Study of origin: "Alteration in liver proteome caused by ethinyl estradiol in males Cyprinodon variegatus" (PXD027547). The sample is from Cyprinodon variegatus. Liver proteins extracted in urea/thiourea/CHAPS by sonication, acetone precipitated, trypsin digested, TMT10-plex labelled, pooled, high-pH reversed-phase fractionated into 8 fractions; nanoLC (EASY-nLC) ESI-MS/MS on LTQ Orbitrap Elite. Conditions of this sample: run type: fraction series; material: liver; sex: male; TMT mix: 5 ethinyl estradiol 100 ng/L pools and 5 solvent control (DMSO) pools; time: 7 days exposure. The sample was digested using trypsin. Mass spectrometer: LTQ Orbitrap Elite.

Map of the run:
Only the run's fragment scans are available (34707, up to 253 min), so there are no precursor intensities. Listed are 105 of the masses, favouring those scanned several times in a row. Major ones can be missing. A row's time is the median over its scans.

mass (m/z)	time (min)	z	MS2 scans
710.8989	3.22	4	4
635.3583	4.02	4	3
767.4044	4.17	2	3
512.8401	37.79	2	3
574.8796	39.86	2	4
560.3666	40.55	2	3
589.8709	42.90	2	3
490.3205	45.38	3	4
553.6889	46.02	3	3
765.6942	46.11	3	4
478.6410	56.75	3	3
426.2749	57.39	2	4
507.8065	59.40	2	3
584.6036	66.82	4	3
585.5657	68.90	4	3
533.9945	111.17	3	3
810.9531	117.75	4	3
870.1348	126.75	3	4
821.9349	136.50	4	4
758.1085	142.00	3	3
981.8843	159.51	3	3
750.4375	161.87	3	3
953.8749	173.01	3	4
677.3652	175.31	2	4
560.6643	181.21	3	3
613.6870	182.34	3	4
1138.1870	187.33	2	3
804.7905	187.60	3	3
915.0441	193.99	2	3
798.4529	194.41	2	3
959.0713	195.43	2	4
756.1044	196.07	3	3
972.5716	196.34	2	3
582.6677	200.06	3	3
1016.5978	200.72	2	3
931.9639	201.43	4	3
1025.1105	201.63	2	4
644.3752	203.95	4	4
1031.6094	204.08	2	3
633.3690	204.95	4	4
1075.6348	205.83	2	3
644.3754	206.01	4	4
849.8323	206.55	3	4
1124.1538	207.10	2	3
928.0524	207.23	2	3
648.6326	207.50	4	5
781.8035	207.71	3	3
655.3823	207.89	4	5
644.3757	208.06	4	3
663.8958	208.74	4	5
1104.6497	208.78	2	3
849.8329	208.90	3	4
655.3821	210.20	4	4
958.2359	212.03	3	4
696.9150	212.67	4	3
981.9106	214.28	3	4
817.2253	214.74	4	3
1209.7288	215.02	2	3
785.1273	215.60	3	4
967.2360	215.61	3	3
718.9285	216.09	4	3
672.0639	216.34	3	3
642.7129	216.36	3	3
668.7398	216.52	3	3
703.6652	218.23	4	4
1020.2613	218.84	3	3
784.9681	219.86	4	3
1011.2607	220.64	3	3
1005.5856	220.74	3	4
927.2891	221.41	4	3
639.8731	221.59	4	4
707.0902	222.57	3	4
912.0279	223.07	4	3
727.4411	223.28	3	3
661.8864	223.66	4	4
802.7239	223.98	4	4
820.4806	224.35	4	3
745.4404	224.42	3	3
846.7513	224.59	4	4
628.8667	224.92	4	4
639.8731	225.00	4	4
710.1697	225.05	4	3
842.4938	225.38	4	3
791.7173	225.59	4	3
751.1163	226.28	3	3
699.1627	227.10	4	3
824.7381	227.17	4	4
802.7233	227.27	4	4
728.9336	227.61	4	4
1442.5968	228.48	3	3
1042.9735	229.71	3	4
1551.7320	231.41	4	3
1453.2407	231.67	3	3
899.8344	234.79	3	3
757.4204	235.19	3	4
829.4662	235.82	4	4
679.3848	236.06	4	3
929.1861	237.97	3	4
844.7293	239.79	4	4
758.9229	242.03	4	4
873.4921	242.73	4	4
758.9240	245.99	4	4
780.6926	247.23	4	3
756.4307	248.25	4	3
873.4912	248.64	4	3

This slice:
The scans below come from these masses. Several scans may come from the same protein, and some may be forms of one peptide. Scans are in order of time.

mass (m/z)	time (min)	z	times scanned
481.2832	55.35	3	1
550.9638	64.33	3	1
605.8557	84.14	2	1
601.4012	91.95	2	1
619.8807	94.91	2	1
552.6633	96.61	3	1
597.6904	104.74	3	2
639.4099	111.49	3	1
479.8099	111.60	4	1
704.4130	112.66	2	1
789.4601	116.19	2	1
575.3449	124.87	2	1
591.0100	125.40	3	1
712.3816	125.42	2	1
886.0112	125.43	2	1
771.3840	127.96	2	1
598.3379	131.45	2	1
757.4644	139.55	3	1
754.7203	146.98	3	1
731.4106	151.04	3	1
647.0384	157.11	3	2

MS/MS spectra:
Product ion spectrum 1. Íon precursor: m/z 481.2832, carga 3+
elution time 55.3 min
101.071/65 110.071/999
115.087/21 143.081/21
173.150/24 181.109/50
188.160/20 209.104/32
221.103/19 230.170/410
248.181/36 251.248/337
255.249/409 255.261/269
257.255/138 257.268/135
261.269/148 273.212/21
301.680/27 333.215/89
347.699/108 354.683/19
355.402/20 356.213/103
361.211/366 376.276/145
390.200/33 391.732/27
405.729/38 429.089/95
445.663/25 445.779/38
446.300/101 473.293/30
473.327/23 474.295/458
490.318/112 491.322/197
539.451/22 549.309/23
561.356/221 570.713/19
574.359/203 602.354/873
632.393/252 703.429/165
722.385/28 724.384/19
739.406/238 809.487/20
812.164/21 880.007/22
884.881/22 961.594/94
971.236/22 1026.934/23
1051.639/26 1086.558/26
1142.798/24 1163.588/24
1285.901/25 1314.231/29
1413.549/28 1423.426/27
First choice: [+229.1629]-MLQHAAANK[+229.1629]
Chance of being right: 0.99
Close rivals: none in contention
Peak identities:
| m/z | ion |
|---|---|
| 101.071 | Imm-Q |
| 110.071 | Imm-H |
| 115.087 | int. AA-CO |
| 143.081 | int. AA |
| 181.109 | int. HA-CO |
| 209.104 | int. HA |
| 230.170 | intact tag |
| 333.215 | a1 |
| 361.211 | b1 |
| 376.276 | y1 |
| 405.729 | b5 2+ |
| 446.300 | a2 |
| 473.293 | y2-NH3 |
| 474.295 | b2 |
| 490.318 | y2 |
| 561.356 | y3 |
| 574.359 | a3 |
| 602.354 | b3 |
| 632.393 | y4 |
| 703.429 | y5 |
| 722.385 | b4-NH3 |
| 739.406 | b4 |

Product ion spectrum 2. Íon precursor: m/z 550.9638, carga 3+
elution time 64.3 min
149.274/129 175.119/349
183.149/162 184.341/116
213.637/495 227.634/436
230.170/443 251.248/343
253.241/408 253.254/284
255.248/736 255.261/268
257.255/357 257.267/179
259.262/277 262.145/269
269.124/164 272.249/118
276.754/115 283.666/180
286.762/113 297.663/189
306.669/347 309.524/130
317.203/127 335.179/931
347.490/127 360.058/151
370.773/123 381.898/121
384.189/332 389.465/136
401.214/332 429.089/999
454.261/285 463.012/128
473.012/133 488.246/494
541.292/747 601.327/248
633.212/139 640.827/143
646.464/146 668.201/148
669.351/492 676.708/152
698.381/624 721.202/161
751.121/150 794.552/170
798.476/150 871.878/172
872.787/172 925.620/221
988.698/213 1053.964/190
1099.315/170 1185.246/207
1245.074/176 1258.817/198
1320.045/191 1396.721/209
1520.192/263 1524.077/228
First choice: [+229.1629]-SHSAGLGNPLSPER
Chance of being right: 0.99
Close rivals: none in contention
Peak identities:
| m/z | ion |
|---|---|
| 175.119 | y1 |
| 227.634 | b2 2+ |
| 230.170 | intact tag |
| 262.145 | b3-H2O 2+ |
| 269.124 | int. GNP |
| 297.663 | b4-H2O 2+ |
| 306.669 | b4 2+ |
| 317.203 | b1 |
| 335.179 | b5 2+ |
| 384.189 | y3-NH3 |
| 401.214 | y3 |
| 454.261 | b2 |
| 488.246 | y4 |
| 541.292 | b3 |
| 601.327 | y5 |
| 669.351 | b5 |
| 698.381 | y6 |

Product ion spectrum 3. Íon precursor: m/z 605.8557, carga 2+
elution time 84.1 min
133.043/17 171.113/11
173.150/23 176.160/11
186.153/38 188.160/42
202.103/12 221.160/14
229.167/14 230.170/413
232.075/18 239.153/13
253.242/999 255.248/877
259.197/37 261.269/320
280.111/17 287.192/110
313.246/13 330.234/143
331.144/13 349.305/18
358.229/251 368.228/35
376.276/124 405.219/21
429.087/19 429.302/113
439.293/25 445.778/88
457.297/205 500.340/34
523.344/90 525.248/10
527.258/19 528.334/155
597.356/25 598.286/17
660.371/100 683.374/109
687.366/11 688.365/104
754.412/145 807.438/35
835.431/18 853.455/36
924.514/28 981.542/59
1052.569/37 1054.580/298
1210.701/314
First choice: [+229.1629]-GAVAC[+57.0215]FK[+229.1629]
Chance of being right: 0.99
Close rivals: none in contention
Peak identities:
| m/z | ion |
|---|---|
| 133.043 | Imm-C(cam) |
| 230.170 | intact tag |
| 259.197 | a1 |
| 287.192 | b1 |
| 330.234 | a2 |
| 331.144 | int. VAC[+57.0215] |
| 358.229 | b2 |
| 376.276 | y1 |
| 429.302 | a3 |
| 457.297 | b3 |
| 500.340 | a4 |
| 523.344 | y2 |
| 528.334 | b4 |
| 660.371 | a5 |
| 683.374 | y3 |
| 688.365 | b5 |
| 754.412 | y4 |
| 807.438 | a6 |
| 835.431 | b6 |
| 924.514 | y6 |
| 1210.701 | prec |

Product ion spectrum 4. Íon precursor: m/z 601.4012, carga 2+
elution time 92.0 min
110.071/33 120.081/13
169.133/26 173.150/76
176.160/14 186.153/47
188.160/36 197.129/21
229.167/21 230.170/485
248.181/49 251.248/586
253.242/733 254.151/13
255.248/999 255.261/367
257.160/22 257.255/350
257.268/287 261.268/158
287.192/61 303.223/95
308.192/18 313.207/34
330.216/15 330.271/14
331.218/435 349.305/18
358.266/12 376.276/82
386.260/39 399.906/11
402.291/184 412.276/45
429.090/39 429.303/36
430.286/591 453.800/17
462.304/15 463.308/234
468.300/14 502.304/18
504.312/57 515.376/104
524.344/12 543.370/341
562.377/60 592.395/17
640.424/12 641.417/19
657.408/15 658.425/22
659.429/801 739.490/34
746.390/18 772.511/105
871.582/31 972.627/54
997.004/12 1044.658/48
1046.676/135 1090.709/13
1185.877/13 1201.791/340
First choice: [+229.1629]-TVIPVSK[+229.1629]
Chance of being right: 0.99
Close rivals: none in contention
Peak identities:
| m/z | ion |
|---|---|
| 230.170 | intact tag |
| 303.223 | a1 |
| 330.216 | y4 2+ |
| 331.218 | b1 |
| 358.266 | y1-H2O |
| 376.276 | y1 |
| 402.291 | a2 |
| 412.276 | b2-H2O |
| 430.286 | b2 |
| 463.308 | y2 |
| 515.376 | a3 |
| 543.370 | b3 |
| 562.377 | y3 |
| 592.395 | prec-H2O 2+ |
| 640.424 | b4 |
| 641.417 | y4-H2O |
| 659.429 | y4 |
| 739.490 | b5 |
| 772.511 | y5 |
| 871.582 | y6 |
| 1201.791 | prec |

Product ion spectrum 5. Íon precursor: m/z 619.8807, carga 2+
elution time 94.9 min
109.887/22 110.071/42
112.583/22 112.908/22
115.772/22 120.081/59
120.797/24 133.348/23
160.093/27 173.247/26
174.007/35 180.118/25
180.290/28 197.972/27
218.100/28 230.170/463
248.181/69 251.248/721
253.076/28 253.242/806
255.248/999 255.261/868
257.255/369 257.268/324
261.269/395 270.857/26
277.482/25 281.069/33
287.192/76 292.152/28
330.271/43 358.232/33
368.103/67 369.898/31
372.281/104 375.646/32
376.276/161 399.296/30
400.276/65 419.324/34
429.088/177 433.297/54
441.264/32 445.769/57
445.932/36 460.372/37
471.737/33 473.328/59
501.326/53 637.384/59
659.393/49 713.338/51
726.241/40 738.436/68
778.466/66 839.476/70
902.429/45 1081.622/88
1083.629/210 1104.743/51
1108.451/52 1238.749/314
First choice: [+229.1629]-GITTGFGK[+229.1629]
Chance of being right: 0.90
Close rivals: none in contention
Peak identities:
| m/z | ion |
|---|---|
| 120.081 | Imm-F |
| 230.170 | intact tag |
| 287.192 | b1 |
| 372.281 | a2 |
| 376.276 | y1 |
| 400.276 | b2 |
| 433.297 | y2 |
| 473.328 | a3 |
| 501.326 | b3 |
| 637.384 | y4 |
| 659.393 | b5 |
| 738.436 | y5 |
| 839.476 | y6 |
| 1238.749 | prec |

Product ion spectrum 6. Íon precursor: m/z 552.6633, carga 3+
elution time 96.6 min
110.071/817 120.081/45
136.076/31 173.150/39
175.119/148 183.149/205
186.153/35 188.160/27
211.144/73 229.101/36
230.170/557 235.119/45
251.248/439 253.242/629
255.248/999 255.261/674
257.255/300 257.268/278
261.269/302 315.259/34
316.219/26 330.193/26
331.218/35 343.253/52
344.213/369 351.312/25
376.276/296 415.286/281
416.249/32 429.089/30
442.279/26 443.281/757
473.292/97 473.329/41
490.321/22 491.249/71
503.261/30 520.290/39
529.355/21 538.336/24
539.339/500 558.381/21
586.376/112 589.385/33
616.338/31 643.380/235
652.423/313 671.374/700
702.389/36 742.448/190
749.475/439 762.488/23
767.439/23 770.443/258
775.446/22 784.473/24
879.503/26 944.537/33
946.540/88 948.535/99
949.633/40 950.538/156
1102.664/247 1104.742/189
First choice: [+229.1629]-NVPMVHPLYK[+229.1629]
Chance of being right: 0.99
Close rivals: none in contention
Peak identities:
| m/z | ion |
|---|---|
| 110.071 | Imm-H |
| 136.076 | Imm-Y |
| 183.149 | int. PL-CO |
| 211.144 | int. PL |
| 229.101 | int. PM |
| 230.170 | intact tag |
| 235.119 | int. HP |
| 316.219 | a1 |
| 344.213 | b1 |
| 376.276 | y1 |
| 415.286 | a2 |
| 443.281 | b2 |
| 539.339 | y2 |
| 643.380 | a4 |
| 652.423 | y3 |
| 671.374 | b4 |
| 742.448 | a5 |
| 749.475 | y4 |
| 770.443 | b5 |

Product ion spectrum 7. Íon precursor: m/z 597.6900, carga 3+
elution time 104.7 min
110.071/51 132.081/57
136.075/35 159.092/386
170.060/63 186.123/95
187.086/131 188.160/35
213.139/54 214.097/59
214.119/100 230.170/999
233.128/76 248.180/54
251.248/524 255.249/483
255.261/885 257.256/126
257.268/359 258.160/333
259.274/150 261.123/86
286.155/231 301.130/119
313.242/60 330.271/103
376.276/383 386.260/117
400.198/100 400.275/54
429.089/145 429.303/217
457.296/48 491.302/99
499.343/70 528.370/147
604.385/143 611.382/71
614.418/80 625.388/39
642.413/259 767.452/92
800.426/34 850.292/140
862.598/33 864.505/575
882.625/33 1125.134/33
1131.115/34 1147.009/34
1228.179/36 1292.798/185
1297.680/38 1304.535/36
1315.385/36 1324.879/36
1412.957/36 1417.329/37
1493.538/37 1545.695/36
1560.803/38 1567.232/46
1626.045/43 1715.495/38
First choice: VWNVAK[+229.1629]PYIDK[+229.1629]
Chance of being right: 0.98
Close rivals: none in contention
Peak identities:
| m/z | ion |
|---|---|
| 136.075 | Imm-Y |
| 159.092 | Imm-W |
| 230.170 | intact tag |
| 258.160 | a2 |
| 286.155 | b2 |
| 376.276 | y1 |
| 400.198 | b3 |
| 491.302 | y2 |
| 528.370 | int. VAK[+229.1629] |
| 604.385 | y3 |
| 611.382 | y6 2+ |
| 642.413 | int. NVAK[+229.1629] |
| 767.452 | y4 |
| 864.505 | y5 |
| 1292.798 | y7 |

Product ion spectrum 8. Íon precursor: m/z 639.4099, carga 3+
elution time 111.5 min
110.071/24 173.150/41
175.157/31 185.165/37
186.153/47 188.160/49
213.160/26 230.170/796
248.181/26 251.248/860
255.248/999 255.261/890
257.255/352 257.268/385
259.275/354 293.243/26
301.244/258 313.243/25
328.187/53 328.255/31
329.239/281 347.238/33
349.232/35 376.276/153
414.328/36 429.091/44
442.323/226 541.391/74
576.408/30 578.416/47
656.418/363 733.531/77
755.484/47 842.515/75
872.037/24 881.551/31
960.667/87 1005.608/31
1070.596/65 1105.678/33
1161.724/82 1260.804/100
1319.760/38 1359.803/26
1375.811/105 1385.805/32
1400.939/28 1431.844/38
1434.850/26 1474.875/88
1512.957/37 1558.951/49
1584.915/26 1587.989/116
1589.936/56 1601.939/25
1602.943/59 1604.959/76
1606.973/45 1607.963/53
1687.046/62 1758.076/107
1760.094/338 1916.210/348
First choice: [+229.1629]-VLVDVSNNLK[+229.1629]K[+229.1629]
Chance of being right: 0.99
Close rivals: none in contention
Peak identities:
| m/z | ion |
|---|---|
| 230.170 | intact tag |
| 301.244 | a1 |
| 328.187 | int. LVD |
| 329.239 | b1 |
| 376.276 | y1 |
| 414.328 | a2 |
| 442.323 | b2 |
| 541.391 | b3 |
| 656.418 | b4 |
| 733.531 | y2 |
| 755.484 | b5 |
| 842.515 | b6 |
| 960.667 | y4 |
| 1070.596 | b8 |
| 1161.724 | y6 |
| 1260.804 | y7 |
| 1375.811 | y8 |
| 1474.875 | y9 |
| 1587.989 | y10 |
| 1916.210 | prec |

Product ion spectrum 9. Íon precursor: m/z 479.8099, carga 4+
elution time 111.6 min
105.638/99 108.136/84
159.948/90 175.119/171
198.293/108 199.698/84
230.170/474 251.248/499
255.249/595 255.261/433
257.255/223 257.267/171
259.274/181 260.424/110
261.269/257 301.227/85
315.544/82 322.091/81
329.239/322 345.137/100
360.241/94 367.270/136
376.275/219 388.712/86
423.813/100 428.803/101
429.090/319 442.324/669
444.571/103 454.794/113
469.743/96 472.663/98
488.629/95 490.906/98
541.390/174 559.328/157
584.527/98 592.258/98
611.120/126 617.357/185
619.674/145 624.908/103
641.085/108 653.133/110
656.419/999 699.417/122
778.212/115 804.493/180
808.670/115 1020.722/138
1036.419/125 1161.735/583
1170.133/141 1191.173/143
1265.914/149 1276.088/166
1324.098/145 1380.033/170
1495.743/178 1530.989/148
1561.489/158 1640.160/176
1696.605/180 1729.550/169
The same neutral mass as scan 8, in a different charge state and at about the same time. Recurring here: scan 8's b1, b2, b3, b4, y1 and y6.
First choice: [+229.1629]-VLVDVSNNLK[+229.1629]K[+229.1629]
Chance of being right: 0.99
Close rivals: none in contention
Peak identities:
| m/z | ion |
|---|---|
| 230.170 | intact tag |
| 329.239 | b1 |
| 367.270 | y2 2+ |
| 376.275 | y1 |
| 423.813 | y3 2+ |
| 442.324 | b2 |
| 541.390 | b3 |
| 656.419 | b4 |
| 1161.735 | y6 |

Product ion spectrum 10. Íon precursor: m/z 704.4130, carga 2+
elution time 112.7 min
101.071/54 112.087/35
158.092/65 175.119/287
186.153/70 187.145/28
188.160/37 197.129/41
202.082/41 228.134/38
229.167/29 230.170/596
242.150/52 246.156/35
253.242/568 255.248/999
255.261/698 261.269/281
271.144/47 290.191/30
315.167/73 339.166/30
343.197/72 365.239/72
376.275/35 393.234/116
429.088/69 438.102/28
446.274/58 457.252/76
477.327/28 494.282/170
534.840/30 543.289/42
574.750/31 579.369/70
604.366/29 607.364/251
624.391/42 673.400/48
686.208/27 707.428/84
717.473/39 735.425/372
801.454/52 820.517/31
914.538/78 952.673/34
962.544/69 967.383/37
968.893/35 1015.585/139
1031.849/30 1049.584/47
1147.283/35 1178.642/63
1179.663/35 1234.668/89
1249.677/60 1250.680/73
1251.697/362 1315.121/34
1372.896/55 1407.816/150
First choice: [+229.1629]-YTLQINSLAR
Chance of being right: 0.99
Close rivals: none in contention
Peak identities:
| m/z | ion |
|---|---|
| 101.071 | Imm-Q |
| 112.087 | Imm-R-NH3 |
| 158.092 | y1-NH3 |
| 175.119 | y1 |
| 230.170 | intact tag |
| 246.156 | y2 |
| 315.167 | int. INS |
| 343.197 | int. TLQ |
| 365.239 | a1 |
| 393.234 | b1 |
| 446.274 | y4 |
| 494.282 | b2 |
| 543.289 | y5-NH3 |
| 579.369 | a3 |
| 607.364 | b3 |
| 673.400 | y6 |
| 707.428 | a4 |
| 735.425 | b4 |
| 801.454 | y7 |
| 914.538 | y8 |
| 962.544 | b6 |
| 1015.585 | y9 |
| 1049.584 | b7 |
| 1407.816 | prec |

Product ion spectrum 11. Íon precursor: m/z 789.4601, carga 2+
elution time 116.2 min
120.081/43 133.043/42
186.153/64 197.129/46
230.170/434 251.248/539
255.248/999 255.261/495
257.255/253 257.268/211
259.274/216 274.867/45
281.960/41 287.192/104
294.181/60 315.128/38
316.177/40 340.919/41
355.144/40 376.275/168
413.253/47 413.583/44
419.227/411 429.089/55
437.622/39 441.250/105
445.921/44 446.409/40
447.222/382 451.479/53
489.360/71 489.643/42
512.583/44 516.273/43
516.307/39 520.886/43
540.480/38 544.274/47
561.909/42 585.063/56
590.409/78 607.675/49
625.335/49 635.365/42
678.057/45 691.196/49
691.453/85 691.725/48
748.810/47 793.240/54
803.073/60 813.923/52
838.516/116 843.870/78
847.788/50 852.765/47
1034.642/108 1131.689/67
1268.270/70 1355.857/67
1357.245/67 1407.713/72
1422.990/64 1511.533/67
First choice: [+229.1629]-GC[+57.0215]PPVFTTLK[+229.1629]
Chance of being right: 0.99
Close rivals: none in contention
Peak identities:
| m/z | ion |
|---|---|
| 120.081 | Imm-F |
| 133.043 | Imm-C(cam) |
| 230.170 | intact tag |
| 287.192 | b1 |
| 294.181 | int. PPV |
| 355.144 | int. C[+57.0215]PP |
| 376.275 | y1 |
| 419.227 | a2 |
| 441.250 | int. PPVF |
| 447.222 | b2 |
| 489.360 | y2 |
| 516.273 | a3 |
| 544.274 | b3 |
| 590.409 | y3 |
| 691.453 | y4 |
| 838.516 | y5 |
| 1034.642 | y7 |
| 1131.689 | y8 |

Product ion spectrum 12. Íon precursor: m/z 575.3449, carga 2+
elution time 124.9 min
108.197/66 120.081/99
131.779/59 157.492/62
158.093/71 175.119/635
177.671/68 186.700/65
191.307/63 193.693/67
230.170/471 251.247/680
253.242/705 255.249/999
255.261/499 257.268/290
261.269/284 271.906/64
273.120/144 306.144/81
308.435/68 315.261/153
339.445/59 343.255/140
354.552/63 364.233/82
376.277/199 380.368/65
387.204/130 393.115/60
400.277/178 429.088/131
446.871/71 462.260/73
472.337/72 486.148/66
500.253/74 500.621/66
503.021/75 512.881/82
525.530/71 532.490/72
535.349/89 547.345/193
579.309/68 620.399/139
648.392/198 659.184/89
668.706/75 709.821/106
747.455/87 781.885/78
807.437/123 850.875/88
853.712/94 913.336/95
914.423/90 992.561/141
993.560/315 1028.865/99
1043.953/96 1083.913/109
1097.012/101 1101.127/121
First choice: [+229.1629]-LGFTVLDR
Chance of being right: 0.98
Close rivals: none in contention
Peak identities:
| m/z | ion |
|---|---|
| 120.081 | Imm-F |
| 158.093 | y1-NH3 |
| 175.119 | y1 |
| 230.170 | intact tag |
| 273.120 | y2-NH3 |
| 315.261 | a1 |
| 343.255 | b1 |
| 400.277 | b2 |
| 547.345 | b3 |
| 620.399 | a4 |
| 648.392 | b4 |
| 747.455 | b5 |
| 807.437 | y7 |

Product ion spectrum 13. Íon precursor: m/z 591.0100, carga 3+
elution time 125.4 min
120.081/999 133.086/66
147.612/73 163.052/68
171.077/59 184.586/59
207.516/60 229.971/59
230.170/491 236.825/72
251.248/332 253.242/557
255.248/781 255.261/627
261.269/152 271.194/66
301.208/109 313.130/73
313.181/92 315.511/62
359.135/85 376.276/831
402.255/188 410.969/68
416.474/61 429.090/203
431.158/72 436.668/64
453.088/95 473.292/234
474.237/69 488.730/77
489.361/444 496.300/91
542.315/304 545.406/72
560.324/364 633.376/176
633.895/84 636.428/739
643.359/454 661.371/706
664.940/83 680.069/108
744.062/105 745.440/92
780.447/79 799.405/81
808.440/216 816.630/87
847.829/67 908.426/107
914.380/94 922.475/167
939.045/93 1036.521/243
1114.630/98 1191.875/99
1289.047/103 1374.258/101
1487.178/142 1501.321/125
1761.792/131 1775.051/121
First choice: [+229.1629]-ATASTFNNVFIK[+229.1629]
Chance of being right: 0.99
Close rivals: none in contention
Peak identities:
| m/z | ion |
|---|---|
| 120.081 | Imm-F |
| 230.170 | intact tag |
| 301.208 | b1 |
| 376.276 | y1 |
| 402.255 | b2 |
| 473.292 | b3 |
| 489.361 | y2 |
| 542.315 | b4-H2O |
| 560.324 | b4 |
| 633.376 | a5 |
| 636.428 | y3 |
| 643.359 | b5-H2O |
| 661.371 | b5 |
| 780.447 | a6 |
| 808.440 | b6 |
| 922.475 | b7 |
| 1036.521 | b8 |

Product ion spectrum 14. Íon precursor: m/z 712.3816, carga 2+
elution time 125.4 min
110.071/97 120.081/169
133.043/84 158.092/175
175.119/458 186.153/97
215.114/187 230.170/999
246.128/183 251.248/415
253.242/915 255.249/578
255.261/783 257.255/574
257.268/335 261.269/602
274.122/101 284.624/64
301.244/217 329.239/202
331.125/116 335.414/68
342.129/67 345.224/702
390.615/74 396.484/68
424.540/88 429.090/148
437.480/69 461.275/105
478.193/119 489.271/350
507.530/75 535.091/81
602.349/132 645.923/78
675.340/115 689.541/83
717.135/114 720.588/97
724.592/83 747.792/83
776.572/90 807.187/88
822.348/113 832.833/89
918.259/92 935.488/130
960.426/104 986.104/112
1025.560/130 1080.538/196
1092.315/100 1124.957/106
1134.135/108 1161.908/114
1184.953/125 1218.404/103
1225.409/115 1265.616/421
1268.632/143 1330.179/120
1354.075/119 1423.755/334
First choice: [+229.1629]-VC[+57.0215]IFGTGDLGR
Chance of being right: 0.99
Close rivals: none in contention
Peak identities:
| m/z | ion |
|---|---|
| 120.081 | Imm-F |
| 133.043 | Imm-C(cam) |
| 158.092 | y1-NH3 |
| 175.119 | y1 |
| 215.114 | y2-NH3 |
| 230.170 | intact tag |
| 301.244 | a1 |
| 329.239 | b1 |
| 331.125 | int. GTGD |
| 345.224 | y3 |
| 461.275 | a2 |
| 489.271 | b2 |
| 602.349 | b3 |
| 675.340 | y7 |
| 935.488 | y9 |
| 1423.755 | prec |

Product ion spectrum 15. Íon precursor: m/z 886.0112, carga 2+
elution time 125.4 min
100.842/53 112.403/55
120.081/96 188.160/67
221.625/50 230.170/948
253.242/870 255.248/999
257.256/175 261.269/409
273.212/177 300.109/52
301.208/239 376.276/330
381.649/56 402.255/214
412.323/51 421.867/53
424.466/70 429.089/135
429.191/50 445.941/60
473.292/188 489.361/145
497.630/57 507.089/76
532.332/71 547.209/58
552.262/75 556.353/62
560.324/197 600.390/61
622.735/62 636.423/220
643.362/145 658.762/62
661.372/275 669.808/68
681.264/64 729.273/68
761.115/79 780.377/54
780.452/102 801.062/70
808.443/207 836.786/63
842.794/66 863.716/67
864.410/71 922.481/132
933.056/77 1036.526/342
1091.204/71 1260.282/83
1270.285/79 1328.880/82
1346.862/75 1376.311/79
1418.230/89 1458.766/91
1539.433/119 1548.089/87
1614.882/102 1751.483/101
Same neutral mass as scan 13, in a different charge state and at about the same time. Recurring here: scan 13's b4, b5, b6, b7, b8, y1, y2 and y3.
First choice: [+229.1629]-ATASTFNNVFIK[+229.1629]
Chance of being right: 0.99
Close rivals: none in contention
Peak identities:
| m/z | ion |
|---|---|
| 120.081 | Imm-F |
| 230.170 | intact tag |
| 273.212 | a1 |
| 301.208 | b1 |
| 376.276 | y1 |
| 402.255 | b2 |
| 473.292 | b3 |
| 489.361 | y2 |
| 532.332 | a4 |
| 560.324 | b4 |
| 636.423 | y3 |
| 643.362 | b5-H2O |
| 661.372 | b5 |
| 808.443 | b6 |
| 922.481 | b7 |
| 1036.526 | b8 |

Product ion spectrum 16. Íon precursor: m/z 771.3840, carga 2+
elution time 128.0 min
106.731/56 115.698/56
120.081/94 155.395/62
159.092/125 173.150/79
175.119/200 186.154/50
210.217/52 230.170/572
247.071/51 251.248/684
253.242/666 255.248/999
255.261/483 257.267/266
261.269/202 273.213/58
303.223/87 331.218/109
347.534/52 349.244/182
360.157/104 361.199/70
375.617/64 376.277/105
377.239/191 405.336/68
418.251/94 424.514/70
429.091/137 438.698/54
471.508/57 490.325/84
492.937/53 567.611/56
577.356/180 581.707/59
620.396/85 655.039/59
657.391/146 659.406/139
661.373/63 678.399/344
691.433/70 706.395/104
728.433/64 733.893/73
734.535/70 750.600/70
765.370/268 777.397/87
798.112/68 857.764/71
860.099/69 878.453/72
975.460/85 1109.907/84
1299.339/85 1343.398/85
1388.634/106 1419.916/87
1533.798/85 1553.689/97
First choice: [+229.1629]-TSPFDTTMAWR
Chance of being right: 0.90
Close rivals: none in contention
Peak identities:
| m/z | ion |
|---|---|
| 120.081 | Imm-F |
| 159.092 | Imm-W |
| 175.119 | y1 |
| 230.170 | intact tag |
| 303.223 | a1 |
| 331.218 | b1 |
| 361.199 | y2 |
| 418.251 | b2 |
| 765.370 | y6 |
| 777.397 | b5 |
| 878.453 | b6 |

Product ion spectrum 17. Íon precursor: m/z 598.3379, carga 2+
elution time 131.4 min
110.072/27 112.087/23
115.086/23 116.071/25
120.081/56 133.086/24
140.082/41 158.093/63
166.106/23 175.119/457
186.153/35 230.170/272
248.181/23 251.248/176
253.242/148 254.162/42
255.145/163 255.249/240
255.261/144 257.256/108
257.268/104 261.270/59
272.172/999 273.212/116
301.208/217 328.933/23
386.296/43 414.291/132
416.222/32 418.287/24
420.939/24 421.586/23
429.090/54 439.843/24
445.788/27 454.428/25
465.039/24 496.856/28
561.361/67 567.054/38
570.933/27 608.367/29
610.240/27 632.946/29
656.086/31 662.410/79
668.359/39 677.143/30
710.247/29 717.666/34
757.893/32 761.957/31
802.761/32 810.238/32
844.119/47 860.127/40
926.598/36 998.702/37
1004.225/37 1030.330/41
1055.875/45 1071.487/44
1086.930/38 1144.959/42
First choice: [+229.1629]-ALFTFDPR
Chance of being right: 0.65
Close rivals: something else 0.35
Peak identities:
| m/z | ion |
|---|---|
| 112.087 | Imm-R-NH3 |
| 120.081 | Imm-F |
| 158.093 | y1-NH3 |
| 175.119 | y1 |
| 230.170 | intact tag |
| 254.162 | y2-H2O |
| 255.145 | y2-NH3 |
| 272.172 | y2 |
| 273.212 | a1 |
| 301.208 | b1 |
| 386.296 | a2 |
| 414.291 | b2 |
| 561.361 | b3 |
| 662.410 | b4 |

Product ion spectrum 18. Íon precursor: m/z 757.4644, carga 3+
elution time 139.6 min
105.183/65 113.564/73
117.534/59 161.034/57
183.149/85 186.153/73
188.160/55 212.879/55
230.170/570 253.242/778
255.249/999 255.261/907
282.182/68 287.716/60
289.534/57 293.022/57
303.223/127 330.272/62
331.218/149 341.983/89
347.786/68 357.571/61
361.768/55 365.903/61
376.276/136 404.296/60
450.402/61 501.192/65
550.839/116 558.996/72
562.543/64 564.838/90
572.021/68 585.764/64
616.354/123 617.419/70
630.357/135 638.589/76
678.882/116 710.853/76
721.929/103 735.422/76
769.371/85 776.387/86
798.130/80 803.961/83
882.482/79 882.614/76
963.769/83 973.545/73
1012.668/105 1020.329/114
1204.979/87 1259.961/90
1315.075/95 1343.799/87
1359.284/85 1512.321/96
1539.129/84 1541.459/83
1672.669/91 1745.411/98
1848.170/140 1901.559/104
First choice: [+229.1629]-TPDDK[+229.1629]LMPIAIQLK[+229.1629]
Chance of being right: 0.85
Close rivals: something else 0.15
Peak identities:
| m/z | ion |
|---|---|
| 230.170 | intact tag |
| 303.223 | a1 |
| 331.218 | b1 |
| 376.276 | y1 |
| 564.838 | b6 2+ |
| 617.419 | y3 |
| 630.357 | b7 2+ |
| 678.882 | b8 2+ |
| 735.422 | b9 2+ |

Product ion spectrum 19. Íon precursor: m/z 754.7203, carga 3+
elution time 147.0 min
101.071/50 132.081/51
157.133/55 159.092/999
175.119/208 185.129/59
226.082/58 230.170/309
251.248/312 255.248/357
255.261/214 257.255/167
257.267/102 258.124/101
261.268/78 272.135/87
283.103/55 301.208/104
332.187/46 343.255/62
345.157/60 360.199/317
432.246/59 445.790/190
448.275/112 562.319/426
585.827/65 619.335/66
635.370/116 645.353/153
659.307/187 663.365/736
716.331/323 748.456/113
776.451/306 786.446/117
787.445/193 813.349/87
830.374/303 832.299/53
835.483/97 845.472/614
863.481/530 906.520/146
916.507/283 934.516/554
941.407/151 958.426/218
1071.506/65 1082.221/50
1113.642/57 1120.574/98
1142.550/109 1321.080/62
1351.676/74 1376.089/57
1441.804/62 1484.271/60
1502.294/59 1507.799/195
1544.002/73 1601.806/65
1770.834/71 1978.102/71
First choice: [+229.1629]-AFNTLSAWALQNGPSDANR
Chance of being right: 0.99
Close rivals: none in contention
Peak identities:
| m/z | ion |
|---|---|
| 101.071 | Imm-Q |
| 157.133 | int. AL-CO |
| 159.092 | Imm-W |
| 175.119 | y1 |
| 185.129 | int. AL |
| 230.170 | intact tag |
| 258.124 | int. AW |
| 272.135 | y2-NH3 |
| 301.208 | b1 |
| 345.157 | int. SAW |
| 360.199 | y3 |
| 448.275 | b2 |
| 562.319 | b3 |
| 635.370 | a4 |
| 645.353 | b4-H2O |
| 659.307 | y6 |
| 663.365 | b4 |
| 716.331 | y7 |
| 748.456 | a5 |
| 776.451 | b5 |
| 813.349 | y8-NH3 |
| 830.374 | y8 |
| 835.483 | a6 |
| 845.472 | b6-H2O |
| 863.481 | b6 |
| 906.520 | a7 |
| 916.507 | b7-H2O |
| 934.516 | b7 |
| 941.407 | y9-NH3 |
| 958.426 | y9 |
| 1071.506 | y10 |
| 1142.550 | y11 |

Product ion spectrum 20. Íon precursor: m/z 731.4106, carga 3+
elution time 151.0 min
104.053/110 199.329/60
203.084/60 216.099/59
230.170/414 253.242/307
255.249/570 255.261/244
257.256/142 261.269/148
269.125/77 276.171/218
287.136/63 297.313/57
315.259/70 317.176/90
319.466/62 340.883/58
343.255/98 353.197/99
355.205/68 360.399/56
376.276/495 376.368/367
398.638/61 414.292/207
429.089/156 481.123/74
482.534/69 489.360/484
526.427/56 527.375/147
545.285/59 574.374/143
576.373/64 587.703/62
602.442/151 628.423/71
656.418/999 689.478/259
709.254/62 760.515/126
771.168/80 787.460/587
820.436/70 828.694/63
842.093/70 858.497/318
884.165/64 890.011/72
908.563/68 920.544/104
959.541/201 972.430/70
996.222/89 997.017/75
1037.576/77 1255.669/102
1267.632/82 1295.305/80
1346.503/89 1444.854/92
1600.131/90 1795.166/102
First choice: [+229.1629]-LALEMATNAQC[+57.0215]ASLLK[+229.1629]
Chance of being right: 0.99
Close rivals: none in contention
Peak identities:
| m/z | ion |
|---|---|
| 104.053 | Imm-M |
| 203.084 | int. MA |
| 216.099 | int. TN |
| 230.170 | intact tag |
| 269.125 | int. ATN-H2O |
| 287.136 | int. ATN |
| 315.259 | a1 |
| 343.255 | b1 |
| 376.276 | y1 |
| 414.292 | b2 |
| 489.360 | y2 |
| 527.375 | b3 |
| 602.442 | y3 |
| 628.423 | a4 |
| 656.418 | b4 |
| 689.478 | y4 |
| 760.515 | y5 |
| 787.460 | b5 |
| 858.497 | b6 |
| 920.544 | y6 |
| 959.541 | b7 |

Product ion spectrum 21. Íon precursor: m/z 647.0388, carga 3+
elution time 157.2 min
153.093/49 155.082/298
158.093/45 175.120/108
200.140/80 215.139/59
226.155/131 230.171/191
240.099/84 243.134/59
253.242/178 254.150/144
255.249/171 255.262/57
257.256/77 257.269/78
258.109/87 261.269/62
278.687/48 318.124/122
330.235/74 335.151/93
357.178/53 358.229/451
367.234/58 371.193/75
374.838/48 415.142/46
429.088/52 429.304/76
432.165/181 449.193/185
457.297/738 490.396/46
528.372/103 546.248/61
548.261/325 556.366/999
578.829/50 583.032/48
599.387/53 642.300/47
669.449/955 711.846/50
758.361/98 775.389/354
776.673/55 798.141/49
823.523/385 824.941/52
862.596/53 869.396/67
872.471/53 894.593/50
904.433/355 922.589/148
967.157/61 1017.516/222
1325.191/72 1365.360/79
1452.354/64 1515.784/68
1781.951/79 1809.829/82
First choice: [+229.1629]-QVVLPGVLEQVVNC[+57.0215]R
Chance of being right: 0.99
Close rivals: none in contention
Peak identities:
| m/z | ion |
|---|---|
| 155.082 | int. PG |
| 158.093 | y1-NH3 |
| 175.120 | y1 |
| 215.139 | int. LE-CO |
| 230.171 | intact tag |
| 240.099 | int. EQ-H2O |
| 243.134 | int. LE |
| 254.150 | int. PGV |
| 258.109 | int. EQ |
| 318.124 | y2-NH3 |
| 330.235 | a1 |
| 335.151 | y2 |
| 357.178 | int. EQV |
| 358.229 | b1 |
| 367.234 | int. VLPG |
| 371.193 | int. LEQ |
| 429.304 | a2 |
| 432.165 | y3-NH3 |
| 449.193 | y3 |
| 457.297 | b2 |
| 528.372 | a3 |
| 548.261 | y4 |
| 556.366 | b3 |
| 669.449 | b4 |
| 758.361 | y6-NH3 |
| 775.389 | y6 |
| 823.523 | b6 |
| 894.593 | a7 |
| 904.433 | y7 |
| 922.589 | b7 |
| 1017.516 | y8 |

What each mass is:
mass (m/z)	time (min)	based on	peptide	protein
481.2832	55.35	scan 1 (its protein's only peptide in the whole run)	[+229.1629]-MLQHAAANK[+229.1629]	IQ motif containing GTPase activating protein 3 (A0A3Q2EHH7) (rests on one peptide)
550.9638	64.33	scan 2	[+229.1629]-SHSAGLGNPLSPER	Histidine ammonia-lyase (A0A3Q2DZE0)
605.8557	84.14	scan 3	[+229.1629]-GAVAC[+57.0215]FK[+229.1629]	Arachidonate 15-lipoxygenase B-like (A0A3Q2GQK1)
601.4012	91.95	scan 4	[+229.1629]-TVIPVSK[+229.1629]	Histidine ammonia-lyase (A0A3Q2DZE0)
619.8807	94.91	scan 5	[+229.1629]-GITTGFGK[+229.1629]	Histidine ammonia-lyase (A0A3Q2DZE0)
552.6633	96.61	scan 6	[+229.1629]-NVPMVHPLYK[+229.1629]	Arachidonate 15-lipoxygenase B-like (A0A3Q2GQK1)
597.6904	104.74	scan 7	VWNVAK[+229.1629]PYIDK[+229.1629]	Histidine ammonia-lyase (A0A3Q2DZE0)
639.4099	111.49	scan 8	[+229.1629]-VLVDVSNNLK[+229.1629]K[+229.1629]	STEAP family member 4 (A0A3Q2FQP2)
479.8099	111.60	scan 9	[+229.1629]-VLVDVSNNLK[+229.1629]K[+229.1629]	STEAP family member 4 (A0A3Q2FQP2)
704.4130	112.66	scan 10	[+229.1629]-YTLQINSLAR	Arachidonate 15-lipoxygenase B-like (A0A3Q2GQK1)
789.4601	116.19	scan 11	[+229.1629]-GC[+57.0215]PPVFTTLK[+229.1629]	N-alpha-acetyltransferase 15, NatA auxiliary subunit (A0A3Q2C6J7)
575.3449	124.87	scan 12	[+229.1629]-LGFTVLDR	STEAP family member 4 (A0A3Q2FQP2)
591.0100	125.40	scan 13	[+229.1629]-ATASTFNNVFIK[+229.1629]	Arachidonate 15-lipoxygenase B-like (A0A3Q2GQK1)
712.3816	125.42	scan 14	[+229.1629]-VC[+57.0215]IFGTGDLGR	STEAP family member 4 (A0A3Q2FQP2)
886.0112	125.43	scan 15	[+229.1629]-ATASTFNNVFIK[+229.1629]	Arachidonate 15-lipoxygenase B-like (A0A3Q2GQK1)
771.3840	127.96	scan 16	[+229.1629]-TSPFDTTMAWR	STEAP family member 4 (A0A3Q2FQP2)
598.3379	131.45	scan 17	[+229.1629]-ALFTFDPR (uncertain)	Osteoclast-stimulating factor 1 (A0A3Q2G3V6), if the peptide is right
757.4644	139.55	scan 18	[+229.1629]-TPDDK[+229.1629]LMPIAIQLK[+229.1629]	Arachidonate 15-lipoxygenase B-like (A0A3Q2GQK1)
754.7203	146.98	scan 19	[+229.1629]-AFNTLSAWALQNGPSDANR	STEAP family member 4 (A0A3Q2FQP2)
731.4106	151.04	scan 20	[+229.1629]-LALEMATNAQC[+57.0215]ASLLK[+229.1629]	Osteoclast-stimulating factor 1 (A0A3Q2G3V6)
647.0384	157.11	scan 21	[+229.1629]-QVVLPGVLEQVVNC[+57.0215]R	Vacuolar protein sorting-associated protein 35 (A0A3Q2EAN4)

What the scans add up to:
- Scans 2, 4, 5 and 7: 4 peptides of Histidine ammonia-lyase (A0A3Q2DZE0). These scans cover residues 165-172, 176-182, 193-206 and 612-622 of its 654 residues.
- Scans 3, 6, 10, 13, 15 and 18: 5 peptides of Arachidonate 15-lipoxygenase B-like (A0A3Q2GQK1). These scans cover residues 14-25, 50-56, 317-330, 387-396 and 404-413 of its 672 residues.
- Scans 8, 9, 12, 14, 16 and 19: 5 peptides of STEAP family member 4 (A0A3Q2FQP2). These scans cover residues 26-36, 104-114, 137-155, 177-184 and 338-348 of its 472 residues.